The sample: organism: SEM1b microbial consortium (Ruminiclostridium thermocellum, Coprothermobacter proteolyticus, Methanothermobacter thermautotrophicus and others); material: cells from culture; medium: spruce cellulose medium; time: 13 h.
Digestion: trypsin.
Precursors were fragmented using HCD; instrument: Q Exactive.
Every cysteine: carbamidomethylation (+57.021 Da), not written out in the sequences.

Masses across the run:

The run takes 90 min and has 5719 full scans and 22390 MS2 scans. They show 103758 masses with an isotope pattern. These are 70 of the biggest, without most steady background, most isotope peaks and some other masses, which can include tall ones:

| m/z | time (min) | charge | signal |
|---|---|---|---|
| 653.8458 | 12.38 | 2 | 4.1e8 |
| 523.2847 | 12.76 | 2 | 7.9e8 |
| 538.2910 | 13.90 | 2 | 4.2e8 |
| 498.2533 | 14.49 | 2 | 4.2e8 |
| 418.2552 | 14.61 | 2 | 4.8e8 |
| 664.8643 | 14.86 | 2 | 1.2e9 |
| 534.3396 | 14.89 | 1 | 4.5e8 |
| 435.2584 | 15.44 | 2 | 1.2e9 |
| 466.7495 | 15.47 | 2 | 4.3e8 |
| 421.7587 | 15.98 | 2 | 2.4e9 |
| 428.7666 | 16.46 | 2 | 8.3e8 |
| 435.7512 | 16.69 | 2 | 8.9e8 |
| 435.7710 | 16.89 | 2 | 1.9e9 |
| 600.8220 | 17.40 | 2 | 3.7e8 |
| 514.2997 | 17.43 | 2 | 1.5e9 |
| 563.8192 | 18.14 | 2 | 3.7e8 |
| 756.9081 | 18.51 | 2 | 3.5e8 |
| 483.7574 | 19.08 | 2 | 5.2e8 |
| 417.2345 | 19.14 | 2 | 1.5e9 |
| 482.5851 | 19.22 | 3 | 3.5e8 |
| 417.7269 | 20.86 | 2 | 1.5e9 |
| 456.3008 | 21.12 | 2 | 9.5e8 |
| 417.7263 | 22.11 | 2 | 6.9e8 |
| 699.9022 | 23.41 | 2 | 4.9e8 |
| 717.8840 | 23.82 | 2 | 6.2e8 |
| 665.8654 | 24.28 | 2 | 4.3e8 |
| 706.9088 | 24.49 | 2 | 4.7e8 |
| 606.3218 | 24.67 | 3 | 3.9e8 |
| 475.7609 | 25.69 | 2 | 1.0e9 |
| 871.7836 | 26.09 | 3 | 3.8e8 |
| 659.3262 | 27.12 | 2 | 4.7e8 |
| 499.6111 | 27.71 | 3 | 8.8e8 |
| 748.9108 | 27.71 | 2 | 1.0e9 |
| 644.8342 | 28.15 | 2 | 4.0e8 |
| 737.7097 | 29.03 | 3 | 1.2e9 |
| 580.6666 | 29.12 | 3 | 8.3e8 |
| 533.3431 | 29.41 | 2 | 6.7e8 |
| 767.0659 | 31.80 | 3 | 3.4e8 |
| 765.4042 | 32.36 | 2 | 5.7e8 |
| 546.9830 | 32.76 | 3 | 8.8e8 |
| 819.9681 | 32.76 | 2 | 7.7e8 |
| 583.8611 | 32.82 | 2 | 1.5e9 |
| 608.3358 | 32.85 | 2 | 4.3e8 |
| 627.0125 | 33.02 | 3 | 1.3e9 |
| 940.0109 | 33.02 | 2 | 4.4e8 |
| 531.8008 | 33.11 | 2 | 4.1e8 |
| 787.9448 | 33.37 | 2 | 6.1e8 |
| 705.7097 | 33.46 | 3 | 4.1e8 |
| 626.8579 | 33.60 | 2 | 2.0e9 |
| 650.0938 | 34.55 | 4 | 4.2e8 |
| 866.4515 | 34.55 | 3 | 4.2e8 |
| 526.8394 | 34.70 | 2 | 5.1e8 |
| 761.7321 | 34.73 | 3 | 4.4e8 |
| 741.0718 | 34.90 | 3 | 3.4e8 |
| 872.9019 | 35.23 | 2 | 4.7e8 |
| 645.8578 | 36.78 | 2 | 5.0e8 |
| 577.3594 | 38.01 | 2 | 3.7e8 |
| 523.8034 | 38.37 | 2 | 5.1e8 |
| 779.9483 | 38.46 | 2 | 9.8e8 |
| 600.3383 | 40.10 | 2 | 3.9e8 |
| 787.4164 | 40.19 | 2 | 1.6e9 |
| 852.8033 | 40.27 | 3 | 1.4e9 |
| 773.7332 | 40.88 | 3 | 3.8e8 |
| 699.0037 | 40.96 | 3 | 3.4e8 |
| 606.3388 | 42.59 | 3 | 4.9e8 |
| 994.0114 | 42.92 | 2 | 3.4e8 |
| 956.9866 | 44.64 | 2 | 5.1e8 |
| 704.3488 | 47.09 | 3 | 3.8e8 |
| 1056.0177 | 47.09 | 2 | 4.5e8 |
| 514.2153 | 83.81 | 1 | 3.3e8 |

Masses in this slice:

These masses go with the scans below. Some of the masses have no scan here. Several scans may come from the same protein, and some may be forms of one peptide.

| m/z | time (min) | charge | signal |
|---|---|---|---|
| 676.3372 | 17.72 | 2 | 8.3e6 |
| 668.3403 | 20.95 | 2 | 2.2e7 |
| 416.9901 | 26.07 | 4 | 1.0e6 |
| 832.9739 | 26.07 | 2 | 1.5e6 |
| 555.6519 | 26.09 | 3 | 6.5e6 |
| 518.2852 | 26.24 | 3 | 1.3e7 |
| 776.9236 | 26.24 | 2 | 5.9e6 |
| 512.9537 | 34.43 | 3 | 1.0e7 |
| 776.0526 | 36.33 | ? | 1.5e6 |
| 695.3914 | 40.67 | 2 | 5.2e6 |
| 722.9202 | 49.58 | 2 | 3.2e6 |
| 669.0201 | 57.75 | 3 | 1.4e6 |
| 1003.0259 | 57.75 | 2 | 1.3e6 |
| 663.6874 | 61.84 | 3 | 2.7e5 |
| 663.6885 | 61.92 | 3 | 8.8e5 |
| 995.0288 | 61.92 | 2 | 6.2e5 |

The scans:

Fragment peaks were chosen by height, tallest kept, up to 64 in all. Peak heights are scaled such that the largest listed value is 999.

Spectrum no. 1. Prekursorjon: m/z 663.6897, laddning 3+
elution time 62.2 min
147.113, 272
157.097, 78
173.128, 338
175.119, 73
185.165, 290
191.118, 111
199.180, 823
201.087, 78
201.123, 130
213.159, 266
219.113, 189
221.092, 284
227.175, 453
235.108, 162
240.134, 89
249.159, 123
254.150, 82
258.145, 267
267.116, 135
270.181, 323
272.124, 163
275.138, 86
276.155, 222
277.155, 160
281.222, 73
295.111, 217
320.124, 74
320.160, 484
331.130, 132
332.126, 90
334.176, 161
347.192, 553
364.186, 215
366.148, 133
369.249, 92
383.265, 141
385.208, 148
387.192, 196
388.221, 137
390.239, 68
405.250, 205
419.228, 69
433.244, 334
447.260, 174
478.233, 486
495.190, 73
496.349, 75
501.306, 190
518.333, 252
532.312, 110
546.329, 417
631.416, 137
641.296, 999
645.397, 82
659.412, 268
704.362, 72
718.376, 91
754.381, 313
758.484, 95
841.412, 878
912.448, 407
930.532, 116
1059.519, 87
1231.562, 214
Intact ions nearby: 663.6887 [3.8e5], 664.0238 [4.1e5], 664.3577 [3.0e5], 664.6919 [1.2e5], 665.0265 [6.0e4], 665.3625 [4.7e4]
Peptide: LLYGVLVGDFASIYMAEK (high, 90%)
From: Bifunctional glucose-6-phosphate/mannose-6-phosphate isomerase C-terminal domain-containing protein (COPRO5265_1302, B5YA06, Coprothermobacter proteolyticus)
What each peak is: y1 (147.113), y2 (276.155), y3 (347.192), y4 (478.233), y5 (641.296), y6 (754.381), y7 (841.412), y8 (912.448), y9 (1059.519), y11 (1231.562), b2 (227.175), b3 (390.239), b4 (447.260), b5 (546.329), b6 (659.412), b7 (758.484), b9 (930.532), y2-H2O (258.145), a2 (199.180), a5 (518.333), a6 (631.416), int(GV) (157.097), int(SI-CO) (173.128), int(VL-CO) (185.165), int(FA-CO) (191.118), int(AE) (201.087), int(SI) (201.123), int(VL) (213.159), int(FA) (219.113), int(YG) (221.092), int(LY-CO) (249.159), int(YM-CO) (267.116), int(GVL) (270.181), int(VGD) (272.124), int(LY) (277.155), int(YM) (295.111), int(GDF) (320.124), int(YGV) (320.160), int(MAE) (332.126), int(LYG) (334.176), int(SIY) (364.186), int(YMA) (366.148), int(GVLV) (369.249), int(LVGD) (385.208), int(FASI) (419.228), int(LYGV) (433.244), int(YMAE) (495.190)

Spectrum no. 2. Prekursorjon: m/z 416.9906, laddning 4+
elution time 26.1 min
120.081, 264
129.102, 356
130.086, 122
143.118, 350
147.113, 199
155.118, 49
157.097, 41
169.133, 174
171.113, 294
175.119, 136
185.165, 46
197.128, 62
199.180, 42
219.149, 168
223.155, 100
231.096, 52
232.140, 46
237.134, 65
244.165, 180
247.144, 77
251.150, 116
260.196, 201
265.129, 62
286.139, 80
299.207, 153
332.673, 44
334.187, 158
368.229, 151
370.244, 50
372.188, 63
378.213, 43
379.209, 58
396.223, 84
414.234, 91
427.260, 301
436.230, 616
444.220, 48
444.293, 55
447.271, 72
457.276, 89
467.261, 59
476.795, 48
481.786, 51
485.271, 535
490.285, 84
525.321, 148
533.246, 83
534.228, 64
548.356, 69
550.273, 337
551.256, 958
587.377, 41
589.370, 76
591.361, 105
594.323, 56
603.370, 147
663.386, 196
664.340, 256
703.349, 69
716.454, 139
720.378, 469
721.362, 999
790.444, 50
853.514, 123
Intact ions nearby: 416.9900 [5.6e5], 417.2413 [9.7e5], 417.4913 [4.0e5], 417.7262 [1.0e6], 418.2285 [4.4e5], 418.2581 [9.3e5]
Peptide: KGIDAMPVHIITELK (very high, 99%)
From: Bifunctional glucose-6-phosphate/mannose-6-phosphate isomerase C-terminal domain-containing protein (COPRO5265_1302, B5YA06, Coprothermobacter proteolyticus)
What each peak is: y1 (147.113), y2 (260.196), y4 (490.285), y5 (603.370), y6 (716.454), y7 (853.514), y7 2+ (427.260), y8 2+ (476.795), y9 2+ (525.321), b3 (299.207), b4 (414.234), b5 (485.271), y1-H2O (129.102), y1-NH3 (130.086), y4-NH3 2+ (237.134), b4-H2O (396.223), b5-H2O (467.261), a5 (457.276), int(GID) (286.139), int(PVH) (334.187), int(PVHI) (447.271)

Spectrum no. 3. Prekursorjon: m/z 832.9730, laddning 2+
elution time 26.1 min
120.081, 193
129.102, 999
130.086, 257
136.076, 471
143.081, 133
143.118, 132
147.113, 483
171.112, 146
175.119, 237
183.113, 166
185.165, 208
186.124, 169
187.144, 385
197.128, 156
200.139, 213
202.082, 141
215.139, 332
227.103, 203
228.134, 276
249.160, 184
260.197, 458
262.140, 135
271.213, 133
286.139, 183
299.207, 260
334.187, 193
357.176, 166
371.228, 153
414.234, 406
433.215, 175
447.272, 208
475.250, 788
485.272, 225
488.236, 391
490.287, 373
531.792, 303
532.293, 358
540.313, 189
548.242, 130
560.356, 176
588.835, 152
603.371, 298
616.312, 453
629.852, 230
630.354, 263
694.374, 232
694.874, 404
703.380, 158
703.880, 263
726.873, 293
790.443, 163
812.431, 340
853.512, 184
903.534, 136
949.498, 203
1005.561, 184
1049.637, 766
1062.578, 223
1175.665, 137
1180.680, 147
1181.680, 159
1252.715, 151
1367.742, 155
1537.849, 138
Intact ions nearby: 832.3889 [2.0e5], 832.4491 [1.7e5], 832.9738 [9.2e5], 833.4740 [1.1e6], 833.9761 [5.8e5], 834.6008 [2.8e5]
Same neutral mass as scan 2, in a different charge state and at about the same time. Recurring here: scan 2's b3, b4, b5, y1, y2, y4, y5 and y7.
Peptide: KGIDAMPVHIITELK (very high, 99%)
From: Bifunctional glucose-6-phosphate/mannose-6-phosphate isomerase C-terminal domain-containing protein (COPRO5265_1302, B5YA06, Coprothermobacter proteolyticus)
What each peak is: y1 (147.113), y2 (260.197), y4 (490.287), y5 (603.371), y7 (853.512), y9 (1049.637), y10 (1180.680), b2 (186.124), b3 (299.207), b4 (414.234), b5 (485.272), b6 (616.312), b8 (812.431), b9 (949.498), b9 2+ (475.250), b10 (1062.578), b10 2+ (531.792), b11 (1175.665), b13 2+ (703.380), y1-H2O (129.102), y1-NH3 (130.086), y3-H2O (371.228), b12-H2O 2+ (629.852), b13-H2O 2+ (694.374), a3 (271.213), int(GI-CO) (143.118), int(GI) (171.112), int(IT-CO) (187.144), int(PV) (197.128), int(IT) (215.139), int(GID) (286.139), int(PVH) (334.187), int(GIDA) (357.176), int(PVHI) (447.272), int(PVHII) (560.356), b10 2+ iso1 (532.293), b12-H2O 2+ iso1 (630.354), b13 2+ iso1 (703.880), y10 iso1 (1181.680)

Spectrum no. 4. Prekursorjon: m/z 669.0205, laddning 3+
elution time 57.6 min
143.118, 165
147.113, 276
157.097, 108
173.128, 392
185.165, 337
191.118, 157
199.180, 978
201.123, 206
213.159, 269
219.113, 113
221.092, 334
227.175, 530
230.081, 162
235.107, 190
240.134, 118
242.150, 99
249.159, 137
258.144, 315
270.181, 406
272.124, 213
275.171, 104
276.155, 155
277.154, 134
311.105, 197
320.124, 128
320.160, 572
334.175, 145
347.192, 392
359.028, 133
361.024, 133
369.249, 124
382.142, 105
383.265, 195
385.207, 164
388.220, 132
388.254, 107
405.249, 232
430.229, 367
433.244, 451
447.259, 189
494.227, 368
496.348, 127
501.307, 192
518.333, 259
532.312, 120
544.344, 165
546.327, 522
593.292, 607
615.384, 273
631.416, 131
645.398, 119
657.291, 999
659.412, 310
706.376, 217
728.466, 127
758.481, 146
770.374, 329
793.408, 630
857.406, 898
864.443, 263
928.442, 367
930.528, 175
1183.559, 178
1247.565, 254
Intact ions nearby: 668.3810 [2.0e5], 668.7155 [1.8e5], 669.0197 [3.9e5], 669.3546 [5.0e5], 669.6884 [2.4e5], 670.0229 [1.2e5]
Against scan 1, this peptide measures about 15.99 Da heavier. Recurring here: scan 1's b4, b5, b6, b7, b9, y1, y2 and y3. Moved by the same mass: that scan's y4 to 494.227, y5 to 657.291, y6 to 770.374, y7 to 857.406, y8 to 928.442.
Peptide: LLYGVLVGDFASIYM(ox)AEK (high, 90%)
From: Bifunctional glucose-6-phosphate/mannose-6-phosphate isomerase C-terminal domain-containing protein (COPRO5265_1302, B5YA06, Coprothermobacter proteolyticus)
What each peak is: y1 (147.113), y2 (276.155), y3 (347.192), y4 (494.227), y5 (657.291), y6 (770.374), y7 (857.406), y8 (928.442), y11 (1247.565), b2 (227.175), b4 (447.259), b5 (546.327), b6 (659.412), b7 (758.481), b9 (930.528), y2-H2O (258.144), y4-CH4SO (430.229), y5-CH4SO (593.292), y6-CH4SO (706.376), y7-CH4SO (793.408), y8-CH4SO (864.443), y11-CH4SO (1183.559), a2 (199.180), a5 (518.333), a6 (631.416), int(GV) (157.097), int(SI-CO) (173.128), int(VL-CO) (185.165), int(FA-CO) (191.118), int(SI) (201.123), int(VL) (213.159), int(FA) (219.113), int(YG) (221.092), int(LY-CO) (249.159), int(GVL) (270.181), int(VGD) (272.124), int(LY) (277.154), int(YM(ox)) (311.105), int(GDF) (320.124), int(YGV) (320.160), int(LYG) (334.175), int(GVLV) (369.249), int(YM(ox)A) (382.142), int(LVGD) (385.207), int(LYGV) (433.244)

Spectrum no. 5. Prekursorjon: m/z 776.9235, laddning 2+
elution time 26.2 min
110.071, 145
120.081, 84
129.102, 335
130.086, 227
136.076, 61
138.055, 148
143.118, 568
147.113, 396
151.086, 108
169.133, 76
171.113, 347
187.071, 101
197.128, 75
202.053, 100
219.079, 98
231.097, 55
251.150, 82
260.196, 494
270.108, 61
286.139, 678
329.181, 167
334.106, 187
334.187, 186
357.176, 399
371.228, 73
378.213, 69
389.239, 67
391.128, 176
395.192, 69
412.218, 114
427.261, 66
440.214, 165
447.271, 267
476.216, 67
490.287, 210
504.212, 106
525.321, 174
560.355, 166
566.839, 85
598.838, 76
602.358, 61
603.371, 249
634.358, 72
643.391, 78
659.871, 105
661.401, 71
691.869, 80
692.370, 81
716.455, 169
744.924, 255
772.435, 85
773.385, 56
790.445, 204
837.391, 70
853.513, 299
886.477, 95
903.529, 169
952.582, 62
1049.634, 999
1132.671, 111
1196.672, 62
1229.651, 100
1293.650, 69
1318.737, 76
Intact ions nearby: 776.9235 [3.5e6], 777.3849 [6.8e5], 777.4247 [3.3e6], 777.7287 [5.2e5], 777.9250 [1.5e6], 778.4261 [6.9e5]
Compared with scan 3, the neutral mass is about 112.10 Da lighter. Shared peaks include scan 3's y1, y2, y4, y5, y7 and y9. Shifted by that mass: that scan's b6 to 504.212 (b5 here), b9 to 837.391 (b8 here).
Peptide: GIDAM(ox)PVHIITELK (very high, 99%)
From: Bifunctional glucose-6-phosphate/mannose-6-phosphate isomerase C-terminal domain-containing protein (COPRO5265_1302, B5YA06, Coprothermobacter proteolyticus)
What each peak is: y1 (147.113), y2 (260.196), y3 (389.239), y4 (490.287), y5 (603.371), y6 (716.455), y7 (853.513), y7 2+ (427.261), y8 (952.582), y9 (1049.634), y9 2+ (525.321), y10 (1196.672), y10 2+ (598.838), y11 2+ (634.358), y12 2+ (691.869), b2 (171.113), b3 (286.139), b4 (357.176), b5 (504.212), b8 (837.391), b12 (1293.650), y1-H2O (129.102), y1-NH3 (130.086), y3-H2O (371.228), y10-CH4SO (1132.671), y10-CH4SO 2+ (566.839), y11-CH4SO 2+ (602.358), y12-CH4SO (1318.737), y12-CH4SO 2+ (659.871), b5-CH4SO (440.214), b9-CH4SO (886.477), b12-CH4SO (1229.651), a2 (143.118), a4 (329.181), a5 (476.216), parent-CH4SO 2+ (744.924), int(PV-CO) (169.133), int(DA) (187.071), int(PV) (197.128), int(AM(ox)) (219.079), int(TE) (231.097), int(HI) (251.150), int(DAM(ox)) (334.106), int(PVH) (334.187), int(PVHI) (447.271), int(PVHII) (560.355), int(PVHIIT) (661.401), H immonium (110.071), y12 2+ iso1 (692.370)

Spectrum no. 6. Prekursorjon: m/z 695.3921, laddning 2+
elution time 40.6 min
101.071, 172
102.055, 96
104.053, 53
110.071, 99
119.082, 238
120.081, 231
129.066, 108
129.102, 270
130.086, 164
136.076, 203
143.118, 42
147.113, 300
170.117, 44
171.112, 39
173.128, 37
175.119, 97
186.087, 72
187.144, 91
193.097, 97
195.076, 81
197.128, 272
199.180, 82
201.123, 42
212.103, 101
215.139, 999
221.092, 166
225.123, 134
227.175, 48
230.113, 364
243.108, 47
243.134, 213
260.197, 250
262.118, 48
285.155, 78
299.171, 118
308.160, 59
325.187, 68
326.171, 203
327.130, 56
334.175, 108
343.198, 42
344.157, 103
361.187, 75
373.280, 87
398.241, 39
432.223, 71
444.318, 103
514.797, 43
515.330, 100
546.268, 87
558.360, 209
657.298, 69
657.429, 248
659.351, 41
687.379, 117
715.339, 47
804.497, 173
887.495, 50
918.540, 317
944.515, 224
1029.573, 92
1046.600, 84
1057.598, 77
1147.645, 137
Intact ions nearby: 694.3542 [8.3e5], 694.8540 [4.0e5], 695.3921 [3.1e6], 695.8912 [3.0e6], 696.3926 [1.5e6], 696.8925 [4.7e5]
Peptide: EITQNFVNAILK (very high, 99%)
From: Oxidoreductase domain-containing protein (Cst_c15970, L7VSQ9, Thermoclostridium stercorarium)
What each peak is: y1 (147.113), y2 (260.197), y3 (373.280), y4 (444.318), y5 (558.360), y6 (657.429), y7 (804.497), y8 (918.540), y9 (1046.600), y10 (1147.645), b2 (243.134), y1-H2O (129.102), y1-NH3 (130.086), y9-NH3 (1029.573), b2-H2O (225.123), b3-H2O (326.171), b6-H2O (715.339), a1 (102.055), a2 (215.139), int(NA) (186.087), int(IL-CO) (199.180), int(TQ-H2O) (212.103), int(IL) (227.175), int(TQ) (230.113), int(QN) (243.108), int(NF) (262.118), int(VNA) (285.155), int(NAI) (299.171), int(ITQ-H2O) (325.187), int(ITQ) (343.198), int(TQN) (344.157), int(NFV) (361.187), int(VNAI) (398.241), int(FVNA) (432.223), Q immonium (101.071), F immonium (120.081)

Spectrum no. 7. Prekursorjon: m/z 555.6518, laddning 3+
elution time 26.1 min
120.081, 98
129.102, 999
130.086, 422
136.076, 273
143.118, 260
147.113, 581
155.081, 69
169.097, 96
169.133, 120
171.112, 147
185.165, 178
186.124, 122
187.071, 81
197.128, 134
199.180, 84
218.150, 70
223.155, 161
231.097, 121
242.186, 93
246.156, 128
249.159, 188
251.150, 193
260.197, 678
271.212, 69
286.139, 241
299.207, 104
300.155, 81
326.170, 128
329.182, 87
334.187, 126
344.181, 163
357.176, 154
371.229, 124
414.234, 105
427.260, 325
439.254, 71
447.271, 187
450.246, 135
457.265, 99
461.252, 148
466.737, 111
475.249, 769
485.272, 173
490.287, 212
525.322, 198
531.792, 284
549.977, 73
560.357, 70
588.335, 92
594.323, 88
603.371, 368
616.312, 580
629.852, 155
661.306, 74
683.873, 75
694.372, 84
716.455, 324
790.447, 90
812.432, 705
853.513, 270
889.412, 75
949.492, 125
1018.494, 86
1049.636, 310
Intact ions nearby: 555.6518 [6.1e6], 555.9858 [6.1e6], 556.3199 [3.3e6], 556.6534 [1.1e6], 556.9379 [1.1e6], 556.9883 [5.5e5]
The same neutral mass as scan 2, at another charge and at about the same time. Shared peaks include that scan's y1, y2, y4, y5, y6, y7, y7 2+ and y9 2+.
Peptide: KGIDAMPVHIITELK (very high, 99%)
From: Bifunctional glucose-6-phosphate/mannose-6-phosphate isomerase C-terminal domain-containing protein (COPRO5265_1302, B5YA06, Coprothermobacter proteolyticus)
What each peak is: y1 (147.113), y2 (260.197), y4 (490.287), y5 (603.371), y6 (716.455), y7 (853.513), y7 2+ (427.260), y9 (1049.636), y9 2+ (525.322), y12 2+ (683.873), b2 (186.124), b3 (299.207), b4 (414.234), b5 (485.272), b6 (616.312), b8 (812.432), b9 (949.492), b9 2+ (475.249), b10 2+ (531.792), b11 2+ (588.335), y1-H2O (129.102), y1-NH3 (130.086), y2-H2O (242.186), y3-H2O (371.229), b2-NH3 (169.097), b9-NH3 2+ (466.737), b12-H2O 2+ (629.852), b13-H2O 2+ (694.372), a3 (271.212), parent-NH3 3+ (549.977), int(GI-CO) (143.118), int(PV-CO) (169.133), int(GI) (171.112), int(DA) (187.071), int(PV) (197.128), int(HI-CO) (223.155), int(TE) (231.097), int(HI) (251.150), int(GID) (286.139), int(IDA) (300.155), int(ITE-H2O) (326.170), int(PVH) (334.187), int(ITE) (344.181), int(GIDA) (357.176), int(PVHI) (447.271), int(IITE) (457.265), int(PVHII) (560.357)

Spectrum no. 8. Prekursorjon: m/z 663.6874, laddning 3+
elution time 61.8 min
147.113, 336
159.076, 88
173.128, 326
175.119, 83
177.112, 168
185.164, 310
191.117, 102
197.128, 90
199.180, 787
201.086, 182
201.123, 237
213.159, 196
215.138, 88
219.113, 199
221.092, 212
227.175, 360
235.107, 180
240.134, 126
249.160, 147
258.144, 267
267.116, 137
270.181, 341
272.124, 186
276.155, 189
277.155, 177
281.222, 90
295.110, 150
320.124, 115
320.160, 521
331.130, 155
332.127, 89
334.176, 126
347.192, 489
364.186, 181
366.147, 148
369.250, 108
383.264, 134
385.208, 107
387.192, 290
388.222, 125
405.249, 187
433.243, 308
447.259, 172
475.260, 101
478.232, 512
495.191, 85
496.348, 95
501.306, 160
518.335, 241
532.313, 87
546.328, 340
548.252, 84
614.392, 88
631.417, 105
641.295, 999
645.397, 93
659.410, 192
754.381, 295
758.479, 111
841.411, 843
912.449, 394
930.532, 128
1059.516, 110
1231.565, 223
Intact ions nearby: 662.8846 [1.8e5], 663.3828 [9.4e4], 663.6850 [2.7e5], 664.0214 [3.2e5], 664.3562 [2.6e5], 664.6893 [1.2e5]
Same precursor as scan 1 and at about the same time. Shared peaks include that scan's y3, y4, y5, y6, y7, y8, y9 and y11.
Peptide: LLYGVLVGDFASIYMAEK (very high, 99%)
From: Bifunctional glucose-6-phosphate/mannose-6-phosphate isomerase C-terminal domain-containing protein (COPRO5265_1302, B5YA06, Coprothermobacter proteolyticus)
What each peak is: y1 (147.113), y2 (276.155), y3 (347.192), y4 (478.232), y5 (641.295), y6 (754.381), y7 (841.411), y8 (912.449), y9 (1059.516), y11 (1231.565), b2 (227.175), b4 (447.259), b5 (546.328), b6 (659.410), b7 (758.479), b9 (930.532), y2-H2O (258.144), a2 (199.180), a5 (518.335), a6 (631.417), int(AS) (159.076), int(SI-CO) (173.128), int(VL-CO) (185.164), int(FA-CO) (191.117), int(AE) (201.086), int(SI) (201.123), int(VL) (213.159), int(FA) (219.113), int(YG) (221.092), int(LY-CO) (249.160), int(YM-CO) (267.116), int(GVL) (270.181), int(VGD) (272.124), int(LY) (277.155), int(YM) (295.110), int(GDF) (320.124), int(YGV) (320.160), int(MAE) (332.127), int(LYG) (334.176), int(SIY) (364.186), int(YMA) (366.147), int(GVLV) (369.250), int(LVGD) (385.208), int(LYGV) (433.243), int(YMAE) (495.191)

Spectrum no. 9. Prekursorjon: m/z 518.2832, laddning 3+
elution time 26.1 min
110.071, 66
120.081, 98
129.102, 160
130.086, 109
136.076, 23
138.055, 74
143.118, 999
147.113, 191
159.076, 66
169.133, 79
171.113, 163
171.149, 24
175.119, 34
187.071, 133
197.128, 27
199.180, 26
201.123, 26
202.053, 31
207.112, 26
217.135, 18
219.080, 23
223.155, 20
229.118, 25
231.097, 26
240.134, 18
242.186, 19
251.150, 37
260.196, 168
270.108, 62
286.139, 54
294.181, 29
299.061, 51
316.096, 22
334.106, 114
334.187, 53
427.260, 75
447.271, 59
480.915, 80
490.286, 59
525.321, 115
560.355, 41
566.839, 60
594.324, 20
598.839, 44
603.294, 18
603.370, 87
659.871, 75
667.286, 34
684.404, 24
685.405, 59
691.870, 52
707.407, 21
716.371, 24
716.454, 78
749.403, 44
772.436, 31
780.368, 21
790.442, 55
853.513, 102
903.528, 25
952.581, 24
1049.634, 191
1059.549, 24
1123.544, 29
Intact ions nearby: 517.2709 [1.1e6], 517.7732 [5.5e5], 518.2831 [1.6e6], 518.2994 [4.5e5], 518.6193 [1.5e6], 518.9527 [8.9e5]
Same neutral mass as scan 5, at another charge and at about the same time. Recurring here: that scan's y6, y7, y7 2+, y8, y9, y9 2+, y10 2+ and y12 2+.
Peptide: GIDAM(ox)PVHIITELK (very high, 99%)
From: Bifunctional glucose-6-phosphate/mannose-6-phosphate isomerase C-terminal domain-containing protein (COPRO5265_1302, B5YA06, Coprothermobacter proteolyticus)
What each peak is: y1 (147.113), y2 (260.196), y4 (490.286), y5 (603.370), y6 (716.454), y7 (853.513), y7 2+ (427.260), y8 (952.581), y9 (1049.634), y9 2+ (525.321), y10 2+ (598.839), y12 2+ (691.870), b2 (171.113), b3 (286.139), y1-H2O (129.102), y1-NH3 (130.086), y2-H2O (242.186), y10-CH4SO 2+ (566.839), y12-CH4SO 2+ (659.871), a2 (143.118), int(DA-CO) (159.076), int(PV-CO) (169.133), int(DA) (187.071), int(PV) (197.128), int(ID-CO) (201.123), int(AM(ox)) (219.080), int(HI-CO) (223.155), int(ID) (229.118), int(TE) (231.097), int(HI) (251.150), int(DAM(ox)) (334.106), int(PVH) (334.187), int(PVHI) (447.271), int(PVHII) (560.355), H immonium (110.071)

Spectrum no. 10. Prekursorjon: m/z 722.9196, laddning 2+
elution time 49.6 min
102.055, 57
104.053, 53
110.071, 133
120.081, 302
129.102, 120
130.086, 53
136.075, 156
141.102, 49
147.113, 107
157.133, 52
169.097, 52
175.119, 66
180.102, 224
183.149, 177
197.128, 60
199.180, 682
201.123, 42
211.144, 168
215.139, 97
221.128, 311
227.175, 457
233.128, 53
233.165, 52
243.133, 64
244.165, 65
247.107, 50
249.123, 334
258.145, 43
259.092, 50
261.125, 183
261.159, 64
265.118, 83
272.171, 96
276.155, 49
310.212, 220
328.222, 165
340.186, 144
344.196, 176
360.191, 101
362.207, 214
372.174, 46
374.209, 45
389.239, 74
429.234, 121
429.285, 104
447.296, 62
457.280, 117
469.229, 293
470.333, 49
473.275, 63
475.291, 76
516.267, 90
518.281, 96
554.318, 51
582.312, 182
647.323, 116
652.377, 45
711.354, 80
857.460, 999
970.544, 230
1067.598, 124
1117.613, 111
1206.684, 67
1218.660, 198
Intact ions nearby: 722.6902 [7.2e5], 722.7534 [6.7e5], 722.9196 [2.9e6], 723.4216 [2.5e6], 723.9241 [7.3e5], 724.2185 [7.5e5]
Peptide: not identified

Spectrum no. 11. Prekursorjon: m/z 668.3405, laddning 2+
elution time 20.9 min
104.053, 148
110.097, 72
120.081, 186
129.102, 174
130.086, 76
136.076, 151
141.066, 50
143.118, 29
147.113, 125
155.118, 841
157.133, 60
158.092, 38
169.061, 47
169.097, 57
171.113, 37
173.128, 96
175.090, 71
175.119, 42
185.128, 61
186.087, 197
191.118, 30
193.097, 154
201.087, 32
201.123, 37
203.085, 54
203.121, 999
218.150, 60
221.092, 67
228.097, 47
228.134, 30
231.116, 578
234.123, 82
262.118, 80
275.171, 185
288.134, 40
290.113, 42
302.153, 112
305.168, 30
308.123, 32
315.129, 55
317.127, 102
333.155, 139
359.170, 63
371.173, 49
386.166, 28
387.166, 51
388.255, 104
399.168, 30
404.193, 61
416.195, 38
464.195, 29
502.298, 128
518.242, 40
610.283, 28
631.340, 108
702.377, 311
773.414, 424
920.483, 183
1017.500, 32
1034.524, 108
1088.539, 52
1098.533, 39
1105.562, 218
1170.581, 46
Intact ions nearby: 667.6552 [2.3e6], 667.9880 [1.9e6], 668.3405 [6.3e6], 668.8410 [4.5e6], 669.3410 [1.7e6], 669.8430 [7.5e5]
Peptide: MANVFDILQER (moderate, 70%)
From: Tyrosine--tRNA ligase (tyrS, A0A1H2XM92, Tepidimicrobium xylanilyticum), if the peptide is right
What each peak is: y1 (175.119), y6 (773.414), y7 (920.483), b2 (203.085), b3 (317.127), b4 (416.195), y1-NH3 (158.092), b4-NH3 (399.168), a2 (175.090), M immonium (104.053), F immonium (120.081)

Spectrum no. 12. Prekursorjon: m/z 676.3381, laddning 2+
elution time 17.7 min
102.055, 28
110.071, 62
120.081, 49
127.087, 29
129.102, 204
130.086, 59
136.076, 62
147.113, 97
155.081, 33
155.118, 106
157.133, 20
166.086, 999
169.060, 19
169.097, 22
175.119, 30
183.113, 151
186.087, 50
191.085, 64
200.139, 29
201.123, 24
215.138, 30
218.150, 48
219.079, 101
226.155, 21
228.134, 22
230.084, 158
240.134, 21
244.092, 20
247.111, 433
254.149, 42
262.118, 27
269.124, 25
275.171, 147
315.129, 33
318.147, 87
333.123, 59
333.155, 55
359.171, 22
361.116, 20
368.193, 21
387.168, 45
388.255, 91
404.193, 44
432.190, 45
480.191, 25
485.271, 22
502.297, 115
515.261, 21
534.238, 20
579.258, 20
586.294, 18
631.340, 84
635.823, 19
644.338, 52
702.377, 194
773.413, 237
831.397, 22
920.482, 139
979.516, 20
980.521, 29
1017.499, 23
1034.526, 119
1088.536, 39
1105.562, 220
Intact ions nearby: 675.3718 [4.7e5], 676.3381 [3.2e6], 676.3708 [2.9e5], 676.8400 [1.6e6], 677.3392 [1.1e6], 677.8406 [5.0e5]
Peptide: M(ox)ANVFDILQER (low, 60%)
From: Tyrosine--tRNA ligase (tyrS, A0A1H2XM92, Tepidimicrobium xylanilyticum), if the peptide is right
What each peak is: y1 (175.119), y6 (773.413), y7 (920.482), b2 (219.079), b3 (333.123), b4 (432.190), b5 (579.258), b2-CH4SO (155.081), b3-CH4SO (269.124), b4-CH4SO (368.193), b5-CH4SO (515.261), a2 (191.085), a4 (404.193), parent-CH4SO 2+ (644.338), E immonium (102.055), F immonium (120.081)

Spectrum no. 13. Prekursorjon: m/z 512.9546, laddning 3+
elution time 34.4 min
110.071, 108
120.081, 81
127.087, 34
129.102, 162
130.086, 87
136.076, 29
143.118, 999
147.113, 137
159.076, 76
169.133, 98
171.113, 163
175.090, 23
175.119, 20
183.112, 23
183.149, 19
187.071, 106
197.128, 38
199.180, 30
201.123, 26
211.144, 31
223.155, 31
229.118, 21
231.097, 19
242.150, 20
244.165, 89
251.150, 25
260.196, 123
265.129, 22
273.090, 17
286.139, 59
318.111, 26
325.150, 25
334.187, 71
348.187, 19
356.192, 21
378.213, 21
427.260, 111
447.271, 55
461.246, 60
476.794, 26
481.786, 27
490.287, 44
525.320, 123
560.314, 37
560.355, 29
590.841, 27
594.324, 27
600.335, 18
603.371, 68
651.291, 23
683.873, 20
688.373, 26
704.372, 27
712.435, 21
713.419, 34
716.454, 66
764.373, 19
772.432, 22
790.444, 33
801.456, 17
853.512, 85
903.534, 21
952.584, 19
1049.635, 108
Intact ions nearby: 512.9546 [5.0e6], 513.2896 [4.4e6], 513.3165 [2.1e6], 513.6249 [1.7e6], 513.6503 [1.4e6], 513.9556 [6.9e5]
Against scan 9, this peptide measures about 15.99 Da lighter. Recurring here: that scan's y4, y5, y6, y7, y7 2+, y8, y9 and y9 2+. Shifted by that mass, divided by the ion's charge: that scan's y10 2+ to 590.841, y12 2+ to 683.873.
Peptide: GIDAMPVHIITELK (very high, 99%)
From: Bifunctional glucose-6-phosphate/mannose-6-phosphate isomerase C-terminal domain-containing protein (COPRO5265_1302, B5YA06, Coprothermobacter proteolyticus)
What each peak is: y1 (147.113), y2 (260.196), y4 (490.287), y5 (603.371), y6 (716.454), y7 (853.512), y7 2+ (427.260), y8 (952.584), y8 2+ (476.794), y9 (1049.635), y9 2+ (525.320), y10 2+ (590.841), y12 2+ (683.873), b2 (171.113), b3 (286.139), y1-H2O (129.102), y1-NH3 (130.086), a2 (143.118), int(DA-CO) (159.076), int(PV-CO) (169.133), int(DA) (187.071), int(PV) (197.128), int(ID-CO) (201.123), int(HI-CO) (223.155), int(ID) (229.118), int(TE) (231.097), int(HI) (251.150), int(DAM) (318.111), int(PVH) (334.187), int(PVHI) (447.271), int(PVHII) (560.355), H immonium (110.071)

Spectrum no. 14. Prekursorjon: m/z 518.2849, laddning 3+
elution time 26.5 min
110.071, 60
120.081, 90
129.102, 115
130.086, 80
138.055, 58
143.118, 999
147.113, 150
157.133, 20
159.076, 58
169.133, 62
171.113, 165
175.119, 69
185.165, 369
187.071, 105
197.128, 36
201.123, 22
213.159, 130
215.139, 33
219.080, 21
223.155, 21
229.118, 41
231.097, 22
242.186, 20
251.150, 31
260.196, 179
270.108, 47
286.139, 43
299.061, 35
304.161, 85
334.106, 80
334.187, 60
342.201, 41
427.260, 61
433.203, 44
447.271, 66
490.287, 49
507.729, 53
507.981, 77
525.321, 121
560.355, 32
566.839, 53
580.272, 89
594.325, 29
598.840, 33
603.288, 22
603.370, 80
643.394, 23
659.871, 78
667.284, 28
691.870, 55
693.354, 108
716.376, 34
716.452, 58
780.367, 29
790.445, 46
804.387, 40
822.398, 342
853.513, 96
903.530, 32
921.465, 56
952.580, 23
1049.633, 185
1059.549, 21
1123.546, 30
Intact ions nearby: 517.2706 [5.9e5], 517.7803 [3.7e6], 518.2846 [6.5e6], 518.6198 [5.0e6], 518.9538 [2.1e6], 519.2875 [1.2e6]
The same neutral mass as scan 5, in a different charge state and at about the same time. Recurring here: scan 5's y6, y7, y7 2+, y8, y9, y9 2+, y10 2+ and y12 2+.
Peptide: GIDAM(ox)PVHIITELK (very high, 99%)
From: Bifunctional glucose-6-phosphate/mannose-6-phosphate isomerase C-terminal domain-containing protein (COPRO5265_1302, B5YA06, Coprothermobacter proteolyticus)
What each peak is: y1 (147.113), y2 (260.196), y4 (490.287), y5 (603.370), y6 (716.452), y7 (853.513), y7 2+ (427.260), y8 (952.580), y9 (1049.633), y9 2+ (525.321), y10 2+ (598.840), y12 2+ (691.870), b2 (171.113), b3 (286.139), y1-H2O (129.102), y1-NH3 (130.086), y2-H2O (242.186), y10-CH4SO 2+ (566.839), y12-CH4SO 2+ (659.871), a2 (143.118), int(DA-CO) (159.076), int(PV-CO) (169.133), int(DA) (187.071), int(PV) (197.128), int(ID-CO) (201.123), int(IT) (215.139), int(AM(ox)) (219.080), int(HI-CO) (223.155), int(ID) (229.118), int(TE) (231.097), int(HI) (251.150), int(DAM(ox)) (334.106), int(PVH) (334.187), int(PVHI) (447.271), int(PVHII) (560.355), H immonium (110.071)

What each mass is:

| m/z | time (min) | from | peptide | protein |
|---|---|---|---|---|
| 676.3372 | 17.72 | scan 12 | M(ox)ANVFDILQER (uncertain) | tyrS, if the peptide is right |
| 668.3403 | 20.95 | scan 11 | MANVFDILQER (uncertain) | tyrS, if the peptide is right |
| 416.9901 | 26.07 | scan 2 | KGIDAMPVHIITELK | Bifunctional glucose-6-phosphate/mannose-6-phosphate isomerase C-terminal domain-containing protein (B5YA06) |
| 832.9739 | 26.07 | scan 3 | KGIDAMPVHIITELK | Bifunctional glucose-6-phosphate/mannose-6-phosphate isomerase C-terminal domain-containing protein (B5YA06) |
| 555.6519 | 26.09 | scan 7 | KGIDAMPVHIITELK | Bifunctional glucose-6-phosphate/mannose-6-phosphate isomerase C-terminal domain-containing protein (B5YA06) |
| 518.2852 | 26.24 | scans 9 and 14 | GIDAM(ox)PVHIITELK | Bifunctional glucose-6-phosphate/mannose-6-phosphate isomerase C-terminal domain-containing protein (B5YA06) |
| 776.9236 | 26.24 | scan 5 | GIDAM(ox)PVHIITELK | Bifunctional glucose-6-phosphate/mannose-6-phosphate isomerase C-terminal domain-containing protein (B5YA06) |
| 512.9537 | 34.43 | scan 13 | GIDAMPVHIITELK | Bifunctional glucose-6-phosphate/mannose-6-phosphate isomerase C-terminal domain-containing protein (B5YA06) |
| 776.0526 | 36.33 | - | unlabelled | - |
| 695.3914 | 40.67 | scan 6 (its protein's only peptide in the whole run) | EITQNFVNAILK | Oxidoreductase domain-containing protein (L7VSQ9) (rests on one peptide) |
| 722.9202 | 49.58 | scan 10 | unlabelled | - |
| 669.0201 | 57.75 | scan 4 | LLYGVLVGDFASIYM(ox)AEK | Bifunctional glucose-6-phosphate/mannose-6-phosphate isomerase C-terminal domain-containing protein (B5YA06) |
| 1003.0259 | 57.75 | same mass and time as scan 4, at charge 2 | LLYGVLVGDFASIYM(ox)AEK | Bifunctional glucose-6-phosphate/mannose-6-phosphate isomerase C-terminal domain-containing protein (B5YA06) |
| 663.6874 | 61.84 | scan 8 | LLYGVLVGDFASIYMAEK | Bifunctional glucose-6-phosphate/mannose-6-phosphate isomerase C-terminal domain-containing protein (B5YA06) |
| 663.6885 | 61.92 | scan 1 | LLYGVLVGDFASIYMAEK | Bifunctional glucose-6-phosphate/mannose-6-phosphate isomerase C-terminal domain-containing protein (B5YA06) |
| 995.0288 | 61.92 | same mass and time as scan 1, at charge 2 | LLYGVLVGDFASIYMAEK | Bifunctional glucose-6-phosphate/mannose-6-phosphate isomerase C-terminal domain-containing protein (B5YA06) |

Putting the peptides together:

- Scans 1, 2, 3, 4, 5, 7, 8, 9, 13 and 14: 3 peptides of Bifunctional glucose-6-phosphate/mannose-6-phosphate isomerase C-terminal domain-containing protein (COPRO5265_1302, B5YA06, Coprothermobacter proteolyticus). These scans cover residues 284-316 of its 322 residues.